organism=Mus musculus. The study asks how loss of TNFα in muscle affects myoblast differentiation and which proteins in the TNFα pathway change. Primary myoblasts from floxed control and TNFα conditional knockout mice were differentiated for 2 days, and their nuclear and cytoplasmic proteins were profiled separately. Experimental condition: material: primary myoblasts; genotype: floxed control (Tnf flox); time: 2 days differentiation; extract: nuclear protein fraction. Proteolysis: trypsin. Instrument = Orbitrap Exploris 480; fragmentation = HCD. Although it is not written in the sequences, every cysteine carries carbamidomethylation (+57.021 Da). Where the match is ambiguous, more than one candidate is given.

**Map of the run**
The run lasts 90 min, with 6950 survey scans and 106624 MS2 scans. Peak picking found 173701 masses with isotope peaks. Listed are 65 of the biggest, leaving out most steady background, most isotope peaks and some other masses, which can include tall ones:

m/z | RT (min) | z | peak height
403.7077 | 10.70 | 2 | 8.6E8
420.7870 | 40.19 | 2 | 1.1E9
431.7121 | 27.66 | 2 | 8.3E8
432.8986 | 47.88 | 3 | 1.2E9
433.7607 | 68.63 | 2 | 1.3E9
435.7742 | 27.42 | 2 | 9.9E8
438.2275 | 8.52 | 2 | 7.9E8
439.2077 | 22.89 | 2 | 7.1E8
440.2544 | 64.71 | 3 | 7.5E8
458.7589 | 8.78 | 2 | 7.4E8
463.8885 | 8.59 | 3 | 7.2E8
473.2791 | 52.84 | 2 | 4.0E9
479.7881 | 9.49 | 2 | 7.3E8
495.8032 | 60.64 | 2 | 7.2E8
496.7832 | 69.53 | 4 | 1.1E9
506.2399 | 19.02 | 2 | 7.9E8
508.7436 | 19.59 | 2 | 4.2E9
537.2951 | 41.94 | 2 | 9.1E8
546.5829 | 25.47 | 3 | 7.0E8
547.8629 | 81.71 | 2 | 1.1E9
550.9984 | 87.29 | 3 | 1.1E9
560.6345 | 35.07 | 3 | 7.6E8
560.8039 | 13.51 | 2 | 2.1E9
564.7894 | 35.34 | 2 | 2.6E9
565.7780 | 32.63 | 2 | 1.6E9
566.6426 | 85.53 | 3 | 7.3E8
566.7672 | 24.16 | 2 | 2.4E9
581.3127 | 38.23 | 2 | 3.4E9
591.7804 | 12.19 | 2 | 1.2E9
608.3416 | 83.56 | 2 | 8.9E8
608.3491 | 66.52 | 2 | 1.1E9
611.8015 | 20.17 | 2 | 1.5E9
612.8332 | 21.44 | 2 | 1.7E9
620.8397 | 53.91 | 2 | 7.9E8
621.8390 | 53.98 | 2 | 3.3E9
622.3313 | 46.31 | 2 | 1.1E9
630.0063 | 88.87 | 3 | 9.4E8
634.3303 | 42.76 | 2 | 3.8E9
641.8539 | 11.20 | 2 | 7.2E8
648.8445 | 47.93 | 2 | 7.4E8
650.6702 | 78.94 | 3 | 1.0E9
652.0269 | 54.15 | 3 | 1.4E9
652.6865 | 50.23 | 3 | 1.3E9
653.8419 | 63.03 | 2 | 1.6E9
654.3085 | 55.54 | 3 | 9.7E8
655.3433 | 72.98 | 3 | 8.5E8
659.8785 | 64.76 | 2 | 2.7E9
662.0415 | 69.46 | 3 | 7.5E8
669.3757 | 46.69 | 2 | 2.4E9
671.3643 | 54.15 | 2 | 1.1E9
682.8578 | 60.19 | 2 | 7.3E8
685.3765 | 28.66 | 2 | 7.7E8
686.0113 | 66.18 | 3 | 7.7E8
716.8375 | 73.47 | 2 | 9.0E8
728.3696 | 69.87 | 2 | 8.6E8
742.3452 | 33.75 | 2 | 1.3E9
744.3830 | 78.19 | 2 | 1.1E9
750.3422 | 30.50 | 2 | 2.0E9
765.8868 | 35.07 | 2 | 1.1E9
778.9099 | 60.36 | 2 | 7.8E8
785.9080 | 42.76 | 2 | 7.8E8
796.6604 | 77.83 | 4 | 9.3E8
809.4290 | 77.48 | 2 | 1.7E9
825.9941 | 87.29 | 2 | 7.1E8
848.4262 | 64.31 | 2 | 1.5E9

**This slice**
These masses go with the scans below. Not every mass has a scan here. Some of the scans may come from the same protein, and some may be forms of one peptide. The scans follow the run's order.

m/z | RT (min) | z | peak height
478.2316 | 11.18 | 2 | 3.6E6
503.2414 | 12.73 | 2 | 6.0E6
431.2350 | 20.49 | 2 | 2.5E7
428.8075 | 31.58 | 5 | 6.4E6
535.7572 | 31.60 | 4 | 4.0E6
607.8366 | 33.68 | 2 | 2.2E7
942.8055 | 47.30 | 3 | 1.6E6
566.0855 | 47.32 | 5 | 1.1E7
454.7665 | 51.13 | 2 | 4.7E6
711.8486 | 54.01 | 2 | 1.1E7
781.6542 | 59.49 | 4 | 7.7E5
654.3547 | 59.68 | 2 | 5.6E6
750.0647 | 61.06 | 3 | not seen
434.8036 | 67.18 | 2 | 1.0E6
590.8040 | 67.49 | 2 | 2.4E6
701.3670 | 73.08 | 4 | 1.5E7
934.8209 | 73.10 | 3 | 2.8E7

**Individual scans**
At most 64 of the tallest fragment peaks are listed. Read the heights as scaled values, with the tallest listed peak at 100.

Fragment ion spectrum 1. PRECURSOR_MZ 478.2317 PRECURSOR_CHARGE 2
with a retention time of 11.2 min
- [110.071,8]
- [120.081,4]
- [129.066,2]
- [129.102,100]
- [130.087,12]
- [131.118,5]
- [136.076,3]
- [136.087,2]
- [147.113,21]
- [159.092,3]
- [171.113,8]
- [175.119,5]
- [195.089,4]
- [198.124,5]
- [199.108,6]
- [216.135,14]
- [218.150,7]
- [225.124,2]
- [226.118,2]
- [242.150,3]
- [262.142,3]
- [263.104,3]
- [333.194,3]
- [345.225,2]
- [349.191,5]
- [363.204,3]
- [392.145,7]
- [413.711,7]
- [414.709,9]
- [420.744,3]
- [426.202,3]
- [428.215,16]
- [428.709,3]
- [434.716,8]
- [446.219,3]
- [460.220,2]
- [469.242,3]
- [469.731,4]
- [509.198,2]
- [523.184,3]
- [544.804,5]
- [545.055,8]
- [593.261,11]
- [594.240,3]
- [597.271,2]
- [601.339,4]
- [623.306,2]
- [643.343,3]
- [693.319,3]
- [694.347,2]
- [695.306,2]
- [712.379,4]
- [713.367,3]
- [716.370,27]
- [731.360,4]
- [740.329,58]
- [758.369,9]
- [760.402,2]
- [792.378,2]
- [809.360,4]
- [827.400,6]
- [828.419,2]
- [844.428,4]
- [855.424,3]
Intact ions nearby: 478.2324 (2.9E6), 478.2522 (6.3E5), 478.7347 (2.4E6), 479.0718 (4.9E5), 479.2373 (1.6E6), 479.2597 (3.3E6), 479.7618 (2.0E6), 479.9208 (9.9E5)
Fragment ions: {"y1 +K": 147.113, "y2 +A": 218.150, "y3 +M": 349.191, "y5 +DE": 593.261, "y6 +F": 740.329, "y7++ +K": 434.716, "b2 +SK": 216.135, "b3 +F": 363.204, "y1-H2O": 129.102, "y1-NH3": 130.087, "y7-NH3++": 426.202, "b2-H2O": 198.124, "b2-NH3": 199.108, "b4-H2O": 460.220, "internal-FDE": 392.145, "internal-FDEM": 523.184, "imm F": 120.081}
Candidate sequences: {"SKFDEMAK": "firm, 99%"}
Protein: High mobility group protein B3 (Hmgb3, O54879)

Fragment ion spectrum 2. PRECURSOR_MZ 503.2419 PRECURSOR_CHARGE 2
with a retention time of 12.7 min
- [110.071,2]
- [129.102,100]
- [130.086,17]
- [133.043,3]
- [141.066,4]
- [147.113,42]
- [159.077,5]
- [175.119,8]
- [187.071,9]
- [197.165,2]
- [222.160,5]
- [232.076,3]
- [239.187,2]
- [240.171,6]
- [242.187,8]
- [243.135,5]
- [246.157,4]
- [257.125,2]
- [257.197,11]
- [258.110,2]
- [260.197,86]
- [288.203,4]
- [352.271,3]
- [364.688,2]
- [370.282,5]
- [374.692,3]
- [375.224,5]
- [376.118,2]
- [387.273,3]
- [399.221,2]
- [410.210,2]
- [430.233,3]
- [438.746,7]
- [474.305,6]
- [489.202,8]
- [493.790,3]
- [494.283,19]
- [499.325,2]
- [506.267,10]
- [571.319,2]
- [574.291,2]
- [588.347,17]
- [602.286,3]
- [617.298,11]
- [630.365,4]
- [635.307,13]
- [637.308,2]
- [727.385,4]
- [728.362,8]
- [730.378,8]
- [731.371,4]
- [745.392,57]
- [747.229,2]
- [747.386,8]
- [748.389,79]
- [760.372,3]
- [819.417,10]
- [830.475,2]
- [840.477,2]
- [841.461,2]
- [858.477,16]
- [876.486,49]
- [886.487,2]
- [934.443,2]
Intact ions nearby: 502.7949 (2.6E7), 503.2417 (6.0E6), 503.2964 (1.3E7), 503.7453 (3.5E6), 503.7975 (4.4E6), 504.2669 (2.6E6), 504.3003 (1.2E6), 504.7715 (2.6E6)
Fragment ions: {"y1 +R": 175.119, "y2 +I": 288.203, "y3 +V": 387.273, "y4 +S": 474.305, "y5 +N": 588.347, "y6++ +C": 374.692, "y7 +A": 819.417, "y7++": 410.210, "y8 +N(deam)": 934.443, "b2 +AN(deam)": 187.071, "b3 +A": 258.110, "y5-NH3": 571.319, "a2": 159.077, "imm C(cam)": 133.043}
Candidate sequences: {"AN(deam)ACNSVIR": "firm, 98%"}
Protein: Sarcoplasmic/endoplasmic reticulum calcium ATPase 1 (Atp2a1, Q8R429)

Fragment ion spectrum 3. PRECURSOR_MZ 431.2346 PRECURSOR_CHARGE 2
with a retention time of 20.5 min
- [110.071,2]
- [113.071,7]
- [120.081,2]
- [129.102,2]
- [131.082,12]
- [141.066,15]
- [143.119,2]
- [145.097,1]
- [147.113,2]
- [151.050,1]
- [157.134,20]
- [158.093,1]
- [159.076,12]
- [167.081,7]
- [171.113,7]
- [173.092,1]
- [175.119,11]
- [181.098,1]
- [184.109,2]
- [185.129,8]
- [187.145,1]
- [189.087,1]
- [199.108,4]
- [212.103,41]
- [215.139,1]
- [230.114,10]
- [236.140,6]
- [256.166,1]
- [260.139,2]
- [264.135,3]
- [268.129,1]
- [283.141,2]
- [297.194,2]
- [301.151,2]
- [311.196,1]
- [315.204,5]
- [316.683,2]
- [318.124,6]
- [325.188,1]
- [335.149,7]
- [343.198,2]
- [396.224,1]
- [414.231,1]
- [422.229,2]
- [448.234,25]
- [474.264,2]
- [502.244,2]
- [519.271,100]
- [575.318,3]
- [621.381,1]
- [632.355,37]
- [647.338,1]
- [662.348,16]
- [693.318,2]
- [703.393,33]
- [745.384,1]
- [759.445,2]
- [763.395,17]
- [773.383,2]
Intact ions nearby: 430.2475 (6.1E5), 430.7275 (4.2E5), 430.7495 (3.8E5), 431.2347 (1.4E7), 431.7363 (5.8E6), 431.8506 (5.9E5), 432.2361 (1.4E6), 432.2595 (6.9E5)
Fragment ions: {"y1 +R": 175.119, "y2 +C": 335.149, "y3 +I": 448.234, "y4 +A": 519.271, "y4++": 260.139, "y5 +I": 632.355, "y5++": 316.683, "y6 +A": 703.393, "b2 +GT": 159.076, "b3 +A": 230.114, "b4 +I": 343.198, "b5 +A": 414.231, "y1-NH3": 158.093, "y2-NH3": 318.124, "y4-NH3": 502.244, "b2-H2O": 141.066, "b3-H2O": 212.103, "b4-H2O": 325.188, "b5-H2O": 396.224, "a2": 131.082, "a4": 315.204, "precursor-H2O++": 422.229, "internal-TA-CO": 145.097, "internal-AI-CO": 157.134, "internal-TA": 173.092, "internal-AI": 185.129, "internal-AIA": 256.166}
Candidate sequences: {"GTAIAICR": "firm, 99%"}
Protein: Sarcoplasmic/endoplasmic reticulum calcium ATPase 1 (Atp2a1, Q8R429)

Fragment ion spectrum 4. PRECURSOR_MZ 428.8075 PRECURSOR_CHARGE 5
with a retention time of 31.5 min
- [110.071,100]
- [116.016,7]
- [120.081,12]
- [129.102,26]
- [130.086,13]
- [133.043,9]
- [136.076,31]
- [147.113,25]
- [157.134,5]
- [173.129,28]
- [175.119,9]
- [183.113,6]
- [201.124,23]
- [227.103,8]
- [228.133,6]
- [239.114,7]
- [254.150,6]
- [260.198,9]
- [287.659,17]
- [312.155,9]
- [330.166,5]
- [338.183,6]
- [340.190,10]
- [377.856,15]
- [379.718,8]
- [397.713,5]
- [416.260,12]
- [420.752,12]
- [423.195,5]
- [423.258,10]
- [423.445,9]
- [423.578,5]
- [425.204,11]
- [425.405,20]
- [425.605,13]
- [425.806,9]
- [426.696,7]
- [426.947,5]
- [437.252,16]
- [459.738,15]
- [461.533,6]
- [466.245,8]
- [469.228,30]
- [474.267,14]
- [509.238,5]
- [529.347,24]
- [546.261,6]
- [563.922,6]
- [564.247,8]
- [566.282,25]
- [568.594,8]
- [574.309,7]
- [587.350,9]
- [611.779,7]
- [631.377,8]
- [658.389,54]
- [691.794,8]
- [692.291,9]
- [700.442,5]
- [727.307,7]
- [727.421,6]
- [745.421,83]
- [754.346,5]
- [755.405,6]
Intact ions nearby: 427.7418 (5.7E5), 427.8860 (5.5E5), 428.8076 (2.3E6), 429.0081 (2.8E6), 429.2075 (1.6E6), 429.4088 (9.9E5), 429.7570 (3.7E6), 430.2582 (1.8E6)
Fragment ions: {"y1 +K": 147.113, "y2 +I": 260.198, "y3 +Y": 423.258, "y6++ +SFH": 397.713, "y7++ +H": 466.245, "y8++ +C": 546.261, "y9++ +M": 611.779, "y10++ +C": 691.794, "y10+++": 461.533, "y11++ +A": 727.307, "y13+++ +HL": 568.594, "b2 +HT": 239.114, "b3 +V": 338.183, "b4 +V": 437.252, "b5 +H": 574.309, "b5++": 287.659, "b7++ +LA": 379.718, "b8++ +C": 459.738, "y1-H2O": 129.102, "y1-NH3": 130.086, "precursor-H2O^5": 425.204, "precursor-NH3^5": 425.405, "imm H": 110.071, "imm F": 120.081, "imm C(cam)": 133.043, "imm Y": 136.076, "precursor-NH3^5 iso1": 425.605, "precursor-NH3^5 iso2": 425.806, "y10++ iso1": 692.291}
Candidate sequences: {"HTVVHLACMCHSFHYIK": "firm, 99%"}
Protein: Very-long-chain enoyl-CoA reductase (Tecr, Q9CY27)
Further peaks fit a co-eluting peptide: LSELQLR, charge 2, m/z 429.76; its peaks: y1 175.119, b2 201.124, b3 330.166, y3 416.260, y4 529.347, y5 658.389, y6 745.421

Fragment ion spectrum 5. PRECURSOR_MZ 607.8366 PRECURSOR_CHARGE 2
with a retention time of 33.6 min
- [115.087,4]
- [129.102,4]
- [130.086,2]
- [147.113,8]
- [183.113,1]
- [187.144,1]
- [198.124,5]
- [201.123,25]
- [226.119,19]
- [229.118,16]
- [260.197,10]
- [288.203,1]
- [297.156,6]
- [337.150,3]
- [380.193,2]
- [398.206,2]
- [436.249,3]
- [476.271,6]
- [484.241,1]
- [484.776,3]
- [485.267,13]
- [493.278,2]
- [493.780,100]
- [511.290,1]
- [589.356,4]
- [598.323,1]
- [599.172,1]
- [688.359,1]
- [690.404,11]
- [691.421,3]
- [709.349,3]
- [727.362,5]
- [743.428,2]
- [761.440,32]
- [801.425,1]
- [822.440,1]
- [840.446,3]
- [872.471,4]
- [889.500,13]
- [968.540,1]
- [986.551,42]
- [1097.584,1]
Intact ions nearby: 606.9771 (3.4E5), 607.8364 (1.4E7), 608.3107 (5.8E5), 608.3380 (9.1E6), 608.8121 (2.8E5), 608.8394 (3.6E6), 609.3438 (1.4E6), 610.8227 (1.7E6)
Fragment ions: {"y1 +K": 147.113, "y2 +I": 260.197, "y4 +SE": 476.271, "y5 +I": 589.356, "y6 +T": 690.404, "y7 +A": 761.440, "y8 +Q": 889.500, "y9 +P": 986.551, "y9++": 493.780, "b2 +VE": 229.118, "y1-H2O": 129.102, "y1-NH3": 130.086, "y7-H2O": 743.428, "y8-NH3": 872.471, "y8-H2O++": 436.249, "y9-H2O": 968.540, "y9-H2O++": 484.776, "y9-NH3++": 485.267, "y10-H2O": 1097.584, "a2": 201.123, "internal-PQ-CO": 198.124, "internal-PQ": 226.119, "internal-PQA": 297.156, "internal-PQAT": 398.206, "internal-PQATI": 511.290, "internal-PQATIS": 598.323}
Candidate sequences: {"VEPQATISEIK": "firm, 99%"}
Protein: Very-long-chain enoyl-CoA reductase (Tecr, Q9CY27)

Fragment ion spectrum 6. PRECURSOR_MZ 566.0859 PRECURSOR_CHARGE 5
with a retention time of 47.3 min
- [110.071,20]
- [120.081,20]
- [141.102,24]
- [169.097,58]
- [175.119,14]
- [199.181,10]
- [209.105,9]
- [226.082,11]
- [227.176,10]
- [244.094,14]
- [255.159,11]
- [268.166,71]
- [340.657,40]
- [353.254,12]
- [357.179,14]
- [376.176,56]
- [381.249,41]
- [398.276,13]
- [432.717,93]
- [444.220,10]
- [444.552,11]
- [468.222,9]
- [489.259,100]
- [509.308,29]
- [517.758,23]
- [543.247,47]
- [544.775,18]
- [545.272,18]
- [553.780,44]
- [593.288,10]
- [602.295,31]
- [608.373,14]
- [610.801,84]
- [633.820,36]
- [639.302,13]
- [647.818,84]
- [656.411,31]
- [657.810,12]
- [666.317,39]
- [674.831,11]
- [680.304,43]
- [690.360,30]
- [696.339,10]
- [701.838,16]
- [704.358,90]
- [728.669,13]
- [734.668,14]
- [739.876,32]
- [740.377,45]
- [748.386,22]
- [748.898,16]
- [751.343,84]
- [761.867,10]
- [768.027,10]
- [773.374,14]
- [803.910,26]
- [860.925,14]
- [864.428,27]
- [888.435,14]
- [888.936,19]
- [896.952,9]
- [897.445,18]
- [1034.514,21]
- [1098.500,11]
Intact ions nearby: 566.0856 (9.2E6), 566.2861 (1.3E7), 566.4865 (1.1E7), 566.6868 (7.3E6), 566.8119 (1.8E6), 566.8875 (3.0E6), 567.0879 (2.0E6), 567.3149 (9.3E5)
Fragment ions: {"y1 +R": 175.119, "y4 +CHA": 543.247, "y5 +H": 680.304, "y5++": 340.657, "y6 +A": 751.343, "y6++": 376.176, "y7 +I": 864.428, "y7++": 432.717, "y8++ +L": 489.259, "y9++ +E": 553.780, "y10++ +N": 610.801, "y11++ +Q": 674.831, "y15++": 896.952, "y19+++": 773.374, "b2 +PA": 169.097, "b3 +V": 268.166, "b4 +L": 381.249, "b5 +Q": 509.308, "b6 +V": 608.373, "b8 +EC": 897.445, "b9 +H": 1034.514, "b9++": 517.758, "b11++ +PY": 647.818, "b12++ +L": 704.358, "b13++ +A": 739.876, "b14++ +Q": 803.910, "b15++ +N": 860.925, "y9-H2O++": 544.775, "y9-NH3++": 545.272, "y11-NH3++": 666.317, "y12-NH3++": 701.838, "y15-NH3++": 888.435, "b11-NH3++": 639.302, "a2": 141.102, "a4": 353.254, "internal-LI-CO": 199.181, "internal-AH": 209.105, "internal-NE-H2O": 226.082, "internal-LI": 227.176, "internal-NE": 244.094, "internal-QVE": 357.179, "imm H": 110.071, "b13++ iso1": 740.377, "y15-NH3++ iso1": 888.936}
Candidate sequences: {"PAVLQVECHPYLAQNELIAHCHAR": "firm, 99%"}
Protein: Aldo-keto reductase family 1 member A1 (Akr1a1, Q9JII6)

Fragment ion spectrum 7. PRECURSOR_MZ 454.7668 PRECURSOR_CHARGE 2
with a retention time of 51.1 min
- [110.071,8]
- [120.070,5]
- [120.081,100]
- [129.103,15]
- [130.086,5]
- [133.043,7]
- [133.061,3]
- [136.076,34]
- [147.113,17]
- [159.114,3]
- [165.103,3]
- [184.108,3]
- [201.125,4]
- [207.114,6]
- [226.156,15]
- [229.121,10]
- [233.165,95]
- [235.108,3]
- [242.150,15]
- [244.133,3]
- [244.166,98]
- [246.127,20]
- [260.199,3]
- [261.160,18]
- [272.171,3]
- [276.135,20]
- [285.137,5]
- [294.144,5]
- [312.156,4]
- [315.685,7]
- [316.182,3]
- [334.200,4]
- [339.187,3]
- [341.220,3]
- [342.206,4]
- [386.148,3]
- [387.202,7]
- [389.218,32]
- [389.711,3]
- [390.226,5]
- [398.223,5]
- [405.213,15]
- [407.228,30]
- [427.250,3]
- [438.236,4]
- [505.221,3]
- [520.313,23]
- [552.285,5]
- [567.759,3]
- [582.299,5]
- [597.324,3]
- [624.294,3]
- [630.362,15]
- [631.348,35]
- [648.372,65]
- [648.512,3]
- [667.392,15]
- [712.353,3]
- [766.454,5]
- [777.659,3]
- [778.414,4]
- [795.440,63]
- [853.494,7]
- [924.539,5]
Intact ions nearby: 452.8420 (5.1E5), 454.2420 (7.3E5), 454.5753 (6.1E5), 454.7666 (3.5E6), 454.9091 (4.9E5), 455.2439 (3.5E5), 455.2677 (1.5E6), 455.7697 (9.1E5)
Fragment ions: {"y1 +K": 147.113, "y2 +P": 244.166, "y3 +Y": 407.228, "y4 +L": 520.313, "y5 +Q": 648.372, "y6 +F": 795.440, "y6++": 398.223, "b2 +LF": 261.160, "b3 +Q": 389.218, "y1-H2O": 129.103, "y1-NH3": 130.086, "y2-H2O": 226.156, "y5-NH3": 631.348, "y6-NH3": 778.414, "y6-NH3++": 389.711, "a2": 233.165, "internal-QL": 242.150, "internal-FQ": 276.135, "internal-QLY": 405.213, "internal-FQLY": 552.285, "imm F": 120.081, "imm Y": 136.076}
Candidate sequences: {"LFQLYPK": "firm, 99%"}
Protein: Large ribosomal subunit protein mL41 (Mrpl41, Q9CQN7)

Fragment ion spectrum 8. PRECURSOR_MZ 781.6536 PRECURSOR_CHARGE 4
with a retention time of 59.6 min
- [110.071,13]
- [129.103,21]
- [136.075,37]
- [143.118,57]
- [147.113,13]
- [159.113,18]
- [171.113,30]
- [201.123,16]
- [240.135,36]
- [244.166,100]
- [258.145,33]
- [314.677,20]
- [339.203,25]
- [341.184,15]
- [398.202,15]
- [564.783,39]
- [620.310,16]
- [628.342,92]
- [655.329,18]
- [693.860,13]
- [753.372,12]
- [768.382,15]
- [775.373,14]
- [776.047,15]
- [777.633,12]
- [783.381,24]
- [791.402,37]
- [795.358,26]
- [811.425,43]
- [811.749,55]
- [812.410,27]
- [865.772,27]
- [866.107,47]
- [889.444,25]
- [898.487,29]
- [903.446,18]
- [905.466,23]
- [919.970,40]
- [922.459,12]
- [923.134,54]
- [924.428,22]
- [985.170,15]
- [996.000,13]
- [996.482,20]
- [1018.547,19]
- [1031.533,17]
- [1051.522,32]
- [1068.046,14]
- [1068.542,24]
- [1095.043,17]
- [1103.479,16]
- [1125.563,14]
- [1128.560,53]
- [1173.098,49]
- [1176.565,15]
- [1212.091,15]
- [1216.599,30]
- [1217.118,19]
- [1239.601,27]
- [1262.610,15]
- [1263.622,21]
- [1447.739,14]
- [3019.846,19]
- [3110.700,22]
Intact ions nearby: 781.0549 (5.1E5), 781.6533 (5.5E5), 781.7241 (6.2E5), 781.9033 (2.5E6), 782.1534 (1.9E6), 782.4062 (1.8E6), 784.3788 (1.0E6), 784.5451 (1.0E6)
Fragment ions: {"y1 +K": 147.113, "y2 +P": 244.166, "y8": 898.487, "y11 +PED": 1239.601, "y11++": 620.310, "y18++": 996.000, "y20++ +GS": 1068.046, "y22++ +PL": 1173.098, "y23++ +S": 1216.599, "y23+++": 811.425, "y24+++ +Y": 865.772, "y25+++ +A": 889.444, "y26+++ +T": 923.134, "y28+++ +SV": 985.170, "b2 +GI": 171.113, "b3 +S": 258.145, "b27+++": 922.459, "y1-H2O": 129.103, "y3-H2O": 341.184, "y9-NH3": 996.482, "b3-H2O": 240.135, "b4-H2O": 339.203, "b16-NH3++": 791.402, "a2": 143.118, "internal-IS": 201.123, "internal-PSLLED": 655.329, "imm Y": 136.075, "y24+++ iso1": 866.107, "y20++ iso1": 1068.542}
Candidate sequences: {"GISVTAYSPLGSPDRPSAKPEDPSLLEDPK": "good, 90%"}
Protein: Aldose reductase-related protein 2 (Akr1b8, P45377)

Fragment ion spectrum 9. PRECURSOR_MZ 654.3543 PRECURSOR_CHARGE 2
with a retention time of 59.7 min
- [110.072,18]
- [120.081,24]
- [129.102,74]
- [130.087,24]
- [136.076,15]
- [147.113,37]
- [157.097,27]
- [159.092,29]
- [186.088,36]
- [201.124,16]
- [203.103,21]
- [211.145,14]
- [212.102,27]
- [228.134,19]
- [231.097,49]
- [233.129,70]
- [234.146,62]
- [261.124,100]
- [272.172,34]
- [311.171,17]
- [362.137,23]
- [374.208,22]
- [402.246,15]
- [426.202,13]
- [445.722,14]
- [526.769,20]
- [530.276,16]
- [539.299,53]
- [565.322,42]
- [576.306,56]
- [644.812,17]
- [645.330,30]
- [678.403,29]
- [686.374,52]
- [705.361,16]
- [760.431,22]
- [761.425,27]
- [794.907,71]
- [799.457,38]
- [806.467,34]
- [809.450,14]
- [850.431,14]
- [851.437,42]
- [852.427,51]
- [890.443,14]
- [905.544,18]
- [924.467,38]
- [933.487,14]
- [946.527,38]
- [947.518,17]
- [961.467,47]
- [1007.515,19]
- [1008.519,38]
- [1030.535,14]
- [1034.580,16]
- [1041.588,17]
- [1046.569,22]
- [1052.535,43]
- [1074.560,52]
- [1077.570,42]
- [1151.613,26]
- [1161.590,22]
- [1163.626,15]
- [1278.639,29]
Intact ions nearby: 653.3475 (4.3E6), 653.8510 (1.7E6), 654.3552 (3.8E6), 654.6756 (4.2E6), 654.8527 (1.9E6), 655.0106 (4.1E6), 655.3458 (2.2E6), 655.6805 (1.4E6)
Fragment ions: {"y1 +K": 147.113, "y2 +S": 234.146, "y8": 924.467, "y9 +Q": 1052.535, "y9++": 526.769, "y10 +V": 1151.613, "y10++": 576.306, "b2 +GV": 157.097, "b8": 890.443, "b9 +A": 961.467, "b10 +I": 1074.560, "b11 +S": 1161.590, "y1-NH3": 130.087, "a2": 129.102, "a10": 1046.569}
Candidate sequences: {"GVVQDLQQAISK and a sodium ion in place of a proton (+21.982 Da), position not fixed by the fragments": "good, 90%"}
Protein: Elongation factor 1-delta (Eef1d, P57776)

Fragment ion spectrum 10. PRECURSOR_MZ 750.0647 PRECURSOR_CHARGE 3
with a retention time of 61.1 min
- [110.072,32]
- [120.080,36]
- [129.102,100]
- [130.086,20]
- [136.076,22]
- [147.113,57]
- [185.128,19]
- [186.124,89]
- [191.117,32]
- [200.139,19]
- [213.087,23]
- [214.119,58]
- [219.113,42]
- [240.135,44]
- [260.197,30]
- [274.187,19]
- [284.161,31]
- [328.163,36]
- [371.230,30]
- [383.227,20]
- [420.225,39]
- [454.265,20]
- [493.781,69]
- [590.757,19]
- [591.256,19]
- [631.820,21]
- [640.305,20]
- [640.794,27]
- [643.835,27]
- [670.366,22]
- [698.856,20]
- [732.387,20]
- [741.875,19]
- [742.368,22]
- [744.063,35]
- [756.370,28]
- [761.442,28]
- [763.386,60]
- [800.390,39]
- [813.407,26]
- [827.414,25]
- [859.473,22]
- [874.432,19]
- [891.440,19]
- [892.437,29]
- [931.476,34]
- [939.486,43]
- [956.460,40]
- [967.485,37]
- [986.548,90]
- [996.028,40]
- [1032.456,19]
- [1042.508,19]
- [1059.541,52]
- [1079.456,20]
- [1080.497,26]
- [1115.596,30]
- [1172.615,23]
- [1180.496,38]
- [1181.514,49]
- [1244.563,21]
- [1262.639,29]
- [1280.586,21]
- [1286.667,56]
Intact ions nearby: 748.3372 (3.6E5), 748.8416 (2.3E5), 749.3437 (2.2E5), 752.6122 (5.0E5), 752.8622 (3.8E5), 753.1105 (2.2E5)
Relative to scan 5, the neutral mass is about 1033.51 Da heavier. Shared peaks include scan 5's y1, y2, y7, y9 and y9++. Shifted by that mass: scan 5's b2 to 1262.639 (b10 here).
Fragment ions: {"y1 +K": 147.113, "y2 +I": 260.197, "y7": 761.442, "y9 +PQ": 986.548, "y9++": 493.781, "y10 +E": 1115.596, "y15++": 859.473, "y16++ +C": 939.486, "y17++ +L": 996.028, "b3 +EKL": 371.230, "b10": 1262.639, "b10++": 631.820, "y1-H2O": 129.102, "y1-NH3": 130.086, "b2-H2O": 240.135, "precursor-H2O+++": 744.063, "internal-KVEP": 454.265, "imm F": 120.080}
Candidate sequences: {"EKLCFLDKVEPQATISEIK": "good, 90%"}
Protein: Very-long-chain enoyl-CoA reductase (Tecr, Q9CY27)
Further peaks fit a co-eluting peptide: NVNIQNFHISWK, charge 2, m/z 750.39; its peaks: b2 214.119, b3 328.163, y3 420.225, y5 670.366, y7 931.476, y8 1059.541, y9 1172.615, y10 1286.667

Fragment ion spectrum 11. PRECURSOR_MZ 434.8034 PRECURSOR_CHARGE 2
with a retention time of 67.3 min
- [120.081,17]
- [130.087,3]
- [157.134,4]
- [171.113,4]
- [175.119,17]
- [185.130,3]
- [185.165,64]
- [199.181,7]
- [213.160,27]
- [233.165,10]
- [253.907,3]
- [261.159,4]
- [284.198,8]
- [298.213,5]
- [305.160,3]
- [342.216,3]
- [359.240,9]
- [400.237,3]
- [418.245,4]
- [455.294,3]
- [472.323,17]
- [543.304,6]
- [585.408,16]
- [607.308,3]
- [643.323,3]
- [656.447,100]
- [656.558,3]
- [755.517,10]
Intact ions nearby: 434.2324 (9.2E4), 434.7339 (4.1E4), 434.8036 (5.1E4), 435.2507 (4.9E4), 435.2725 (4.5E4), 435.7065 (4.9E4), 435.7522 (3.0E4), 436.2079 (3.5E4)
Fragment ions: {"y1 +R": 175.119, "y3 +LA": 359.240, "y4 +L": 472.323, "y5 +L": 585.408, "y6 +A": 656.447, "y7 +V": 755.517, "b2 +LV": 213.160, "b3 +A": 284.198, "y3-NH3": 342.216, "y4-NH3": 455.294, "a2": 185.165, "internal-AL-CO": 157.134, "internal-VA": 171.113, "internal-AL": 185.130, "internal-ALL": 298.213}
Candidate sequences: {"LVALLLAR": "good, 95%"}
Protein: A-kinase anchoring protein 17A (Akap17a, A0AAA9WW07)

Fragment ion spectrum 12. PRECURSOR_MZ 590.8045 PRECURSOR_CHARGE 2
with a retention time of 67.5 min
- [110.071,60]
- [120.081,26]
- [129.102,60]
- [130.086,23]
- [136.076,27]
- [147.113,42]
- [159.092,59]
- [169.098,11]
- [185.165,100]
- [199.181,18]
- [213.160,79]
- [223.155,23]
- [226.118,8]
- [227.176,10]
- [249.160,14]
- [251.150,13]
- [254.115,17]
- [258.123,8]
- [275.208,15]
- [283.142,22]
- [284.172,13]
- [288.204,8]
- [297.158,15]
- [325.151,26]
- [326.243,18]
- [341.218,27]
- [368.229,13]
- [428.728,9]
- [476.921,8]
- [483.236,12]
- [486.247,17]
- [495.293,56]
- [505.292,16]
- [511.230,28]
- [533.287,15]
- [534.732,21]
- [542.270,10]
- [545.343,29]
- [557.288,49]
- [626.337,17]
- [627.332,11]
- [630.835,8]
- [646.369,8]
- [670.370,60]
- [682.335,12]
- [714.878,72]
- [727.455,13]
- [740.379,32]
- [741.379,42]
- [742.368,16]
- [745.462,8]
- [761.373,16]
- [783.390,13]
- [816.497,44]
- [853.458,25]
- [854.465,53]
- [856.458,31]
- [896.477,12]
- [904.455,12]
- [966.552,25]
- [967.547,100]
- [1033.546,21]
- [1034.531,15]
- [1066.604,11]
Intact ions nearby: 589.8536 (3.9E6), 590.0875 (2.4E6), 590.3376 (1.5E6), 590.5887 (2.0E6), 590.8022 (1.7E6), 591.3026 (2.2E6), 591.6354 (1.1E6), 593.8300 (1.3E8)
Fragment ions: {"y1 +K": 147.113, "y2 +H": 284.172, "y4 +AM": 486.247, "y5 +A": 557.288, "y6 +L": 670.370, "y7 +W": 856.458, "y7++": 428.728, "b3 +(pyro)-QAA": 254.115, "b4 +A": 325.151, "b5 +W": 511.230, "y1-H2O": 129.102, "y1-NH3": 130.086, "a3": 226.118, "a4": 297.158, "a5": 483.236, "imm H": 110.071, "imm W": 159.092}
Candidate sequences: {"(pyro)-QAAAWLAAMHK": "good, 90%"}
Protein: Zinc finger FYVE domain-containing protein 21 (Zfyve21, Q8VCM3)
Further peaks fit a co-eluting peptide: LVLLNMPGPPK, charge 2, m/z 589.85; its peaks: b2 213.160, b3 326.243, y3 341.218, y5 495.293, y6 626.337, y7 740.379, y8 853.458

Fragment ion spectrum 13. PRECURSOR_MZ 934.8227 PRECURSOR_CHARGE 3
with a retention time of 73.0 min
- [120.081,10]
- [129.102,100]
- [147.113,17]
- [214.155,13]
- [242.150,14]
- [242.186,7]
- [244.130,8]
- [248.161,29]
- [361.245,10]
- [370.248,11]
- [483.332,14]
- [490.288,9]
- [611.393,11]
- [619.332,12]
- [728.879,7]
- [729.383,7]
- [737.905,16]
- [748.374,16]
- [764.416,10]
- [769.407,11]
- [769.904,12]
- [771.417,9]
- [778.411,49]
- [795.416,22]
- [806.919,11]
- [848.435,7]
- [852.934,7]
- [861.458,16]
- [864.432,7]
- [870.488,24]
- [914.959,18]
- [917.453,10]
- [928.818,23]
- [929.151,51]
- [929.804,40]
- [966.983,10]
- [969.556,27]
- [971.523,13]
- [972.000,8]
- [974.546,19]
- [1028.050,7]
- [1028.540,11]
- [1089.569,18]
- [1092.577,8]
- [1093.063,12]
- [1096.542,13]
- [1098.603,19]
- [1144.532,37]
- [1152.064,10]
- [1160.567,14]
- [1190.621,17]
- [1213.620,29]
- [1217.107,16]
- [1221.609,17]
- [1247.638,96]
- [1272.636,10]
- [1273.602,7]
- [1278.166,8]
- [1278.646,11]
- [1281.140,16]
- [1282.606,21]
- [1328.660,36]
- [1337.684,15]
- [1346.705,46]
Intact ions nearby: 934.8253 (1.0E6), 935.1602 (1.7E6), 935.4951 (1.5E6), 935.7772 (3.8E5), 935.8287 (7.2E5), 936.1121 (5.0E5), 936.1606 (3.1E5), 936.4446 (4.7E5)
Fragment ions: {"y1 +K": 147.113, "y2 +T": 248.161, "y3 +I": 361.245, "y4 +E": 490.288, "y5 +E": 619.332, "y6 +E": 748.374, "y7 +L": 861.458, "y8 +L": 974.546, "y9 +D": 1089.569, "y10 +T": 1190.621, "y11 +G": 1247.638, "y12 +V": 1346.705, "y13++ +K": 737.905, "y14++ +D": 795.416, "y15++ +D": 852.934, "y16++ +E": 917.453, "y17++ +V": 966.983, "y19++ +CV": 1096.542, "y20++ +Q": 1160.567, "y21++ +I": 1217.107, "y22++ +Q": 1281.140, "y23++ +L": 1337.684, "b2 +KL": 242.186, "b3 +Q": 370.248, "b4 +I": 483.332, "b5 +Q": 611.393, "b6 +C": 771.417, "b7 +V": 870.488, "b8 +V": 969.556, "b9 +E": 1098.603, "b10 +D": 1213.620, "b11 +D": 1328.660, "b12++ +K": 728.879, "b13++ +V": 778.411, "b14++ +G": 806.919, "b16++ +TD": 914.959, "b18++ +LL": 1028.050, "b19++ +E": 1092.577, "b21++ +EE": 1221.609, "b22++ +I": 1278.166, "y1-H2O": 129.102, "y13-NH3++": 729.383, "y20-NH3++": 1152.064, "y22-NH3++": 1272.636, "b13-H2O++": 769.407, "b13-NH3++": 769.904, "b15-H2O++": 848.435, "precursor-H2O+++": 928.818, "precursor-NH3+++": 929.151, "internal-LQ-CO": 214.155, "internal-LQ": 242.150, "internal-DK": 244.130}
Candidate sequences: {"KLQIQCVVEDDKVGTDLLEEEITK": "firm, 99%"}
Protein: Elongation factor 1-delta (Eef1d, P57776)

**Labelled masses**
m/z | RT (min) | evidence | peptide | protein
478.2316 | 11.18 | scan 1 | SKFDEMAK | Hmgb3
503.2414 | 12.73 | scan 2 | AN(deam)ACNSVIR | Atp2a1
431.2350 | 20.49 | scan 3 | GTAIAICR | Atp2a1
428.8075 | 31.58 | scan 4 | HTVVHLACMCHSFHYIK | Tecr
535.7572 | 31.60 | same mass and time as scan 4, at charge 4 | HTVVHLACMCHSFHYIK | Tecr
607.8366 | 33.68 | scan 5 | VEPQATISEIK | Tecr
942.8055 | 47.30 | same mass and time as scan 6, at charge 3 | PAVLQVECHPYLAQNELIAHCHAR | Akr1a1
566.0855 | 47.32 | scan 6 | PAVLQVECHPYLAQNELIAHCHAR | Akr1a1
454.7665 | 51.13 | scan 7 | LFQLYPK | Mrpl41
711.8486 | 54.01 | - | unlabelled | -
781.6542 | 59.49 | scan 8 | GISVTAYSPLGSPDRPSAKPEDPSLLEDPK | Akr1b8
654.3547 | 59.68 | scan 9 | GVVQDLQQAISK, carrying a sodium ion in place of a proton (+21.982 Da) at an undetermined site | Eef1d
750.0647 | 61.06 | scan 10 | EKLCFLDKVEPQATISEIK | Tecr
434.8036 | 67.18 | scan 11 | LVALLLAR | Akap17a
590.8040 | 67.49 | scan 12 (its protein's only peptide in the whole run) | (pyro)-QAAAWLAAMHK | Zfyve21 (rests on one peptide)
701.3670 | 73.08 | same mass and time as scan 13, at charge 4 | KLQIQCVVEDDKVGTDLLEEEITK | Eef1d
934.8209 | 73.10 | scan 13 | KLQIQCVVEDDKVGTDLLEEEITK | Eef1d

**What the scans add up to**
- Scans 2 and 3: 2 peptides of Sarcoplasmic/endoplasmic reticulum calcium ATPase 1 (Atp2a1, Q8R429). These scans cover residues 468-476 and 630-637 of its 994 residues.
- Scans 4, 5 and 10: 3 peptides of Very-long-chain enoyl-CoA reductase (Tecr, Q9CY27). These scans cover residues 15-33 and 124-140 of its 308 residues.
- Scans 9 and 13: 2 peptides of Elongation factor 1-delta (Eef1d, P57776). These scans cover residues 96-107 and 242-265 of its 281 residues.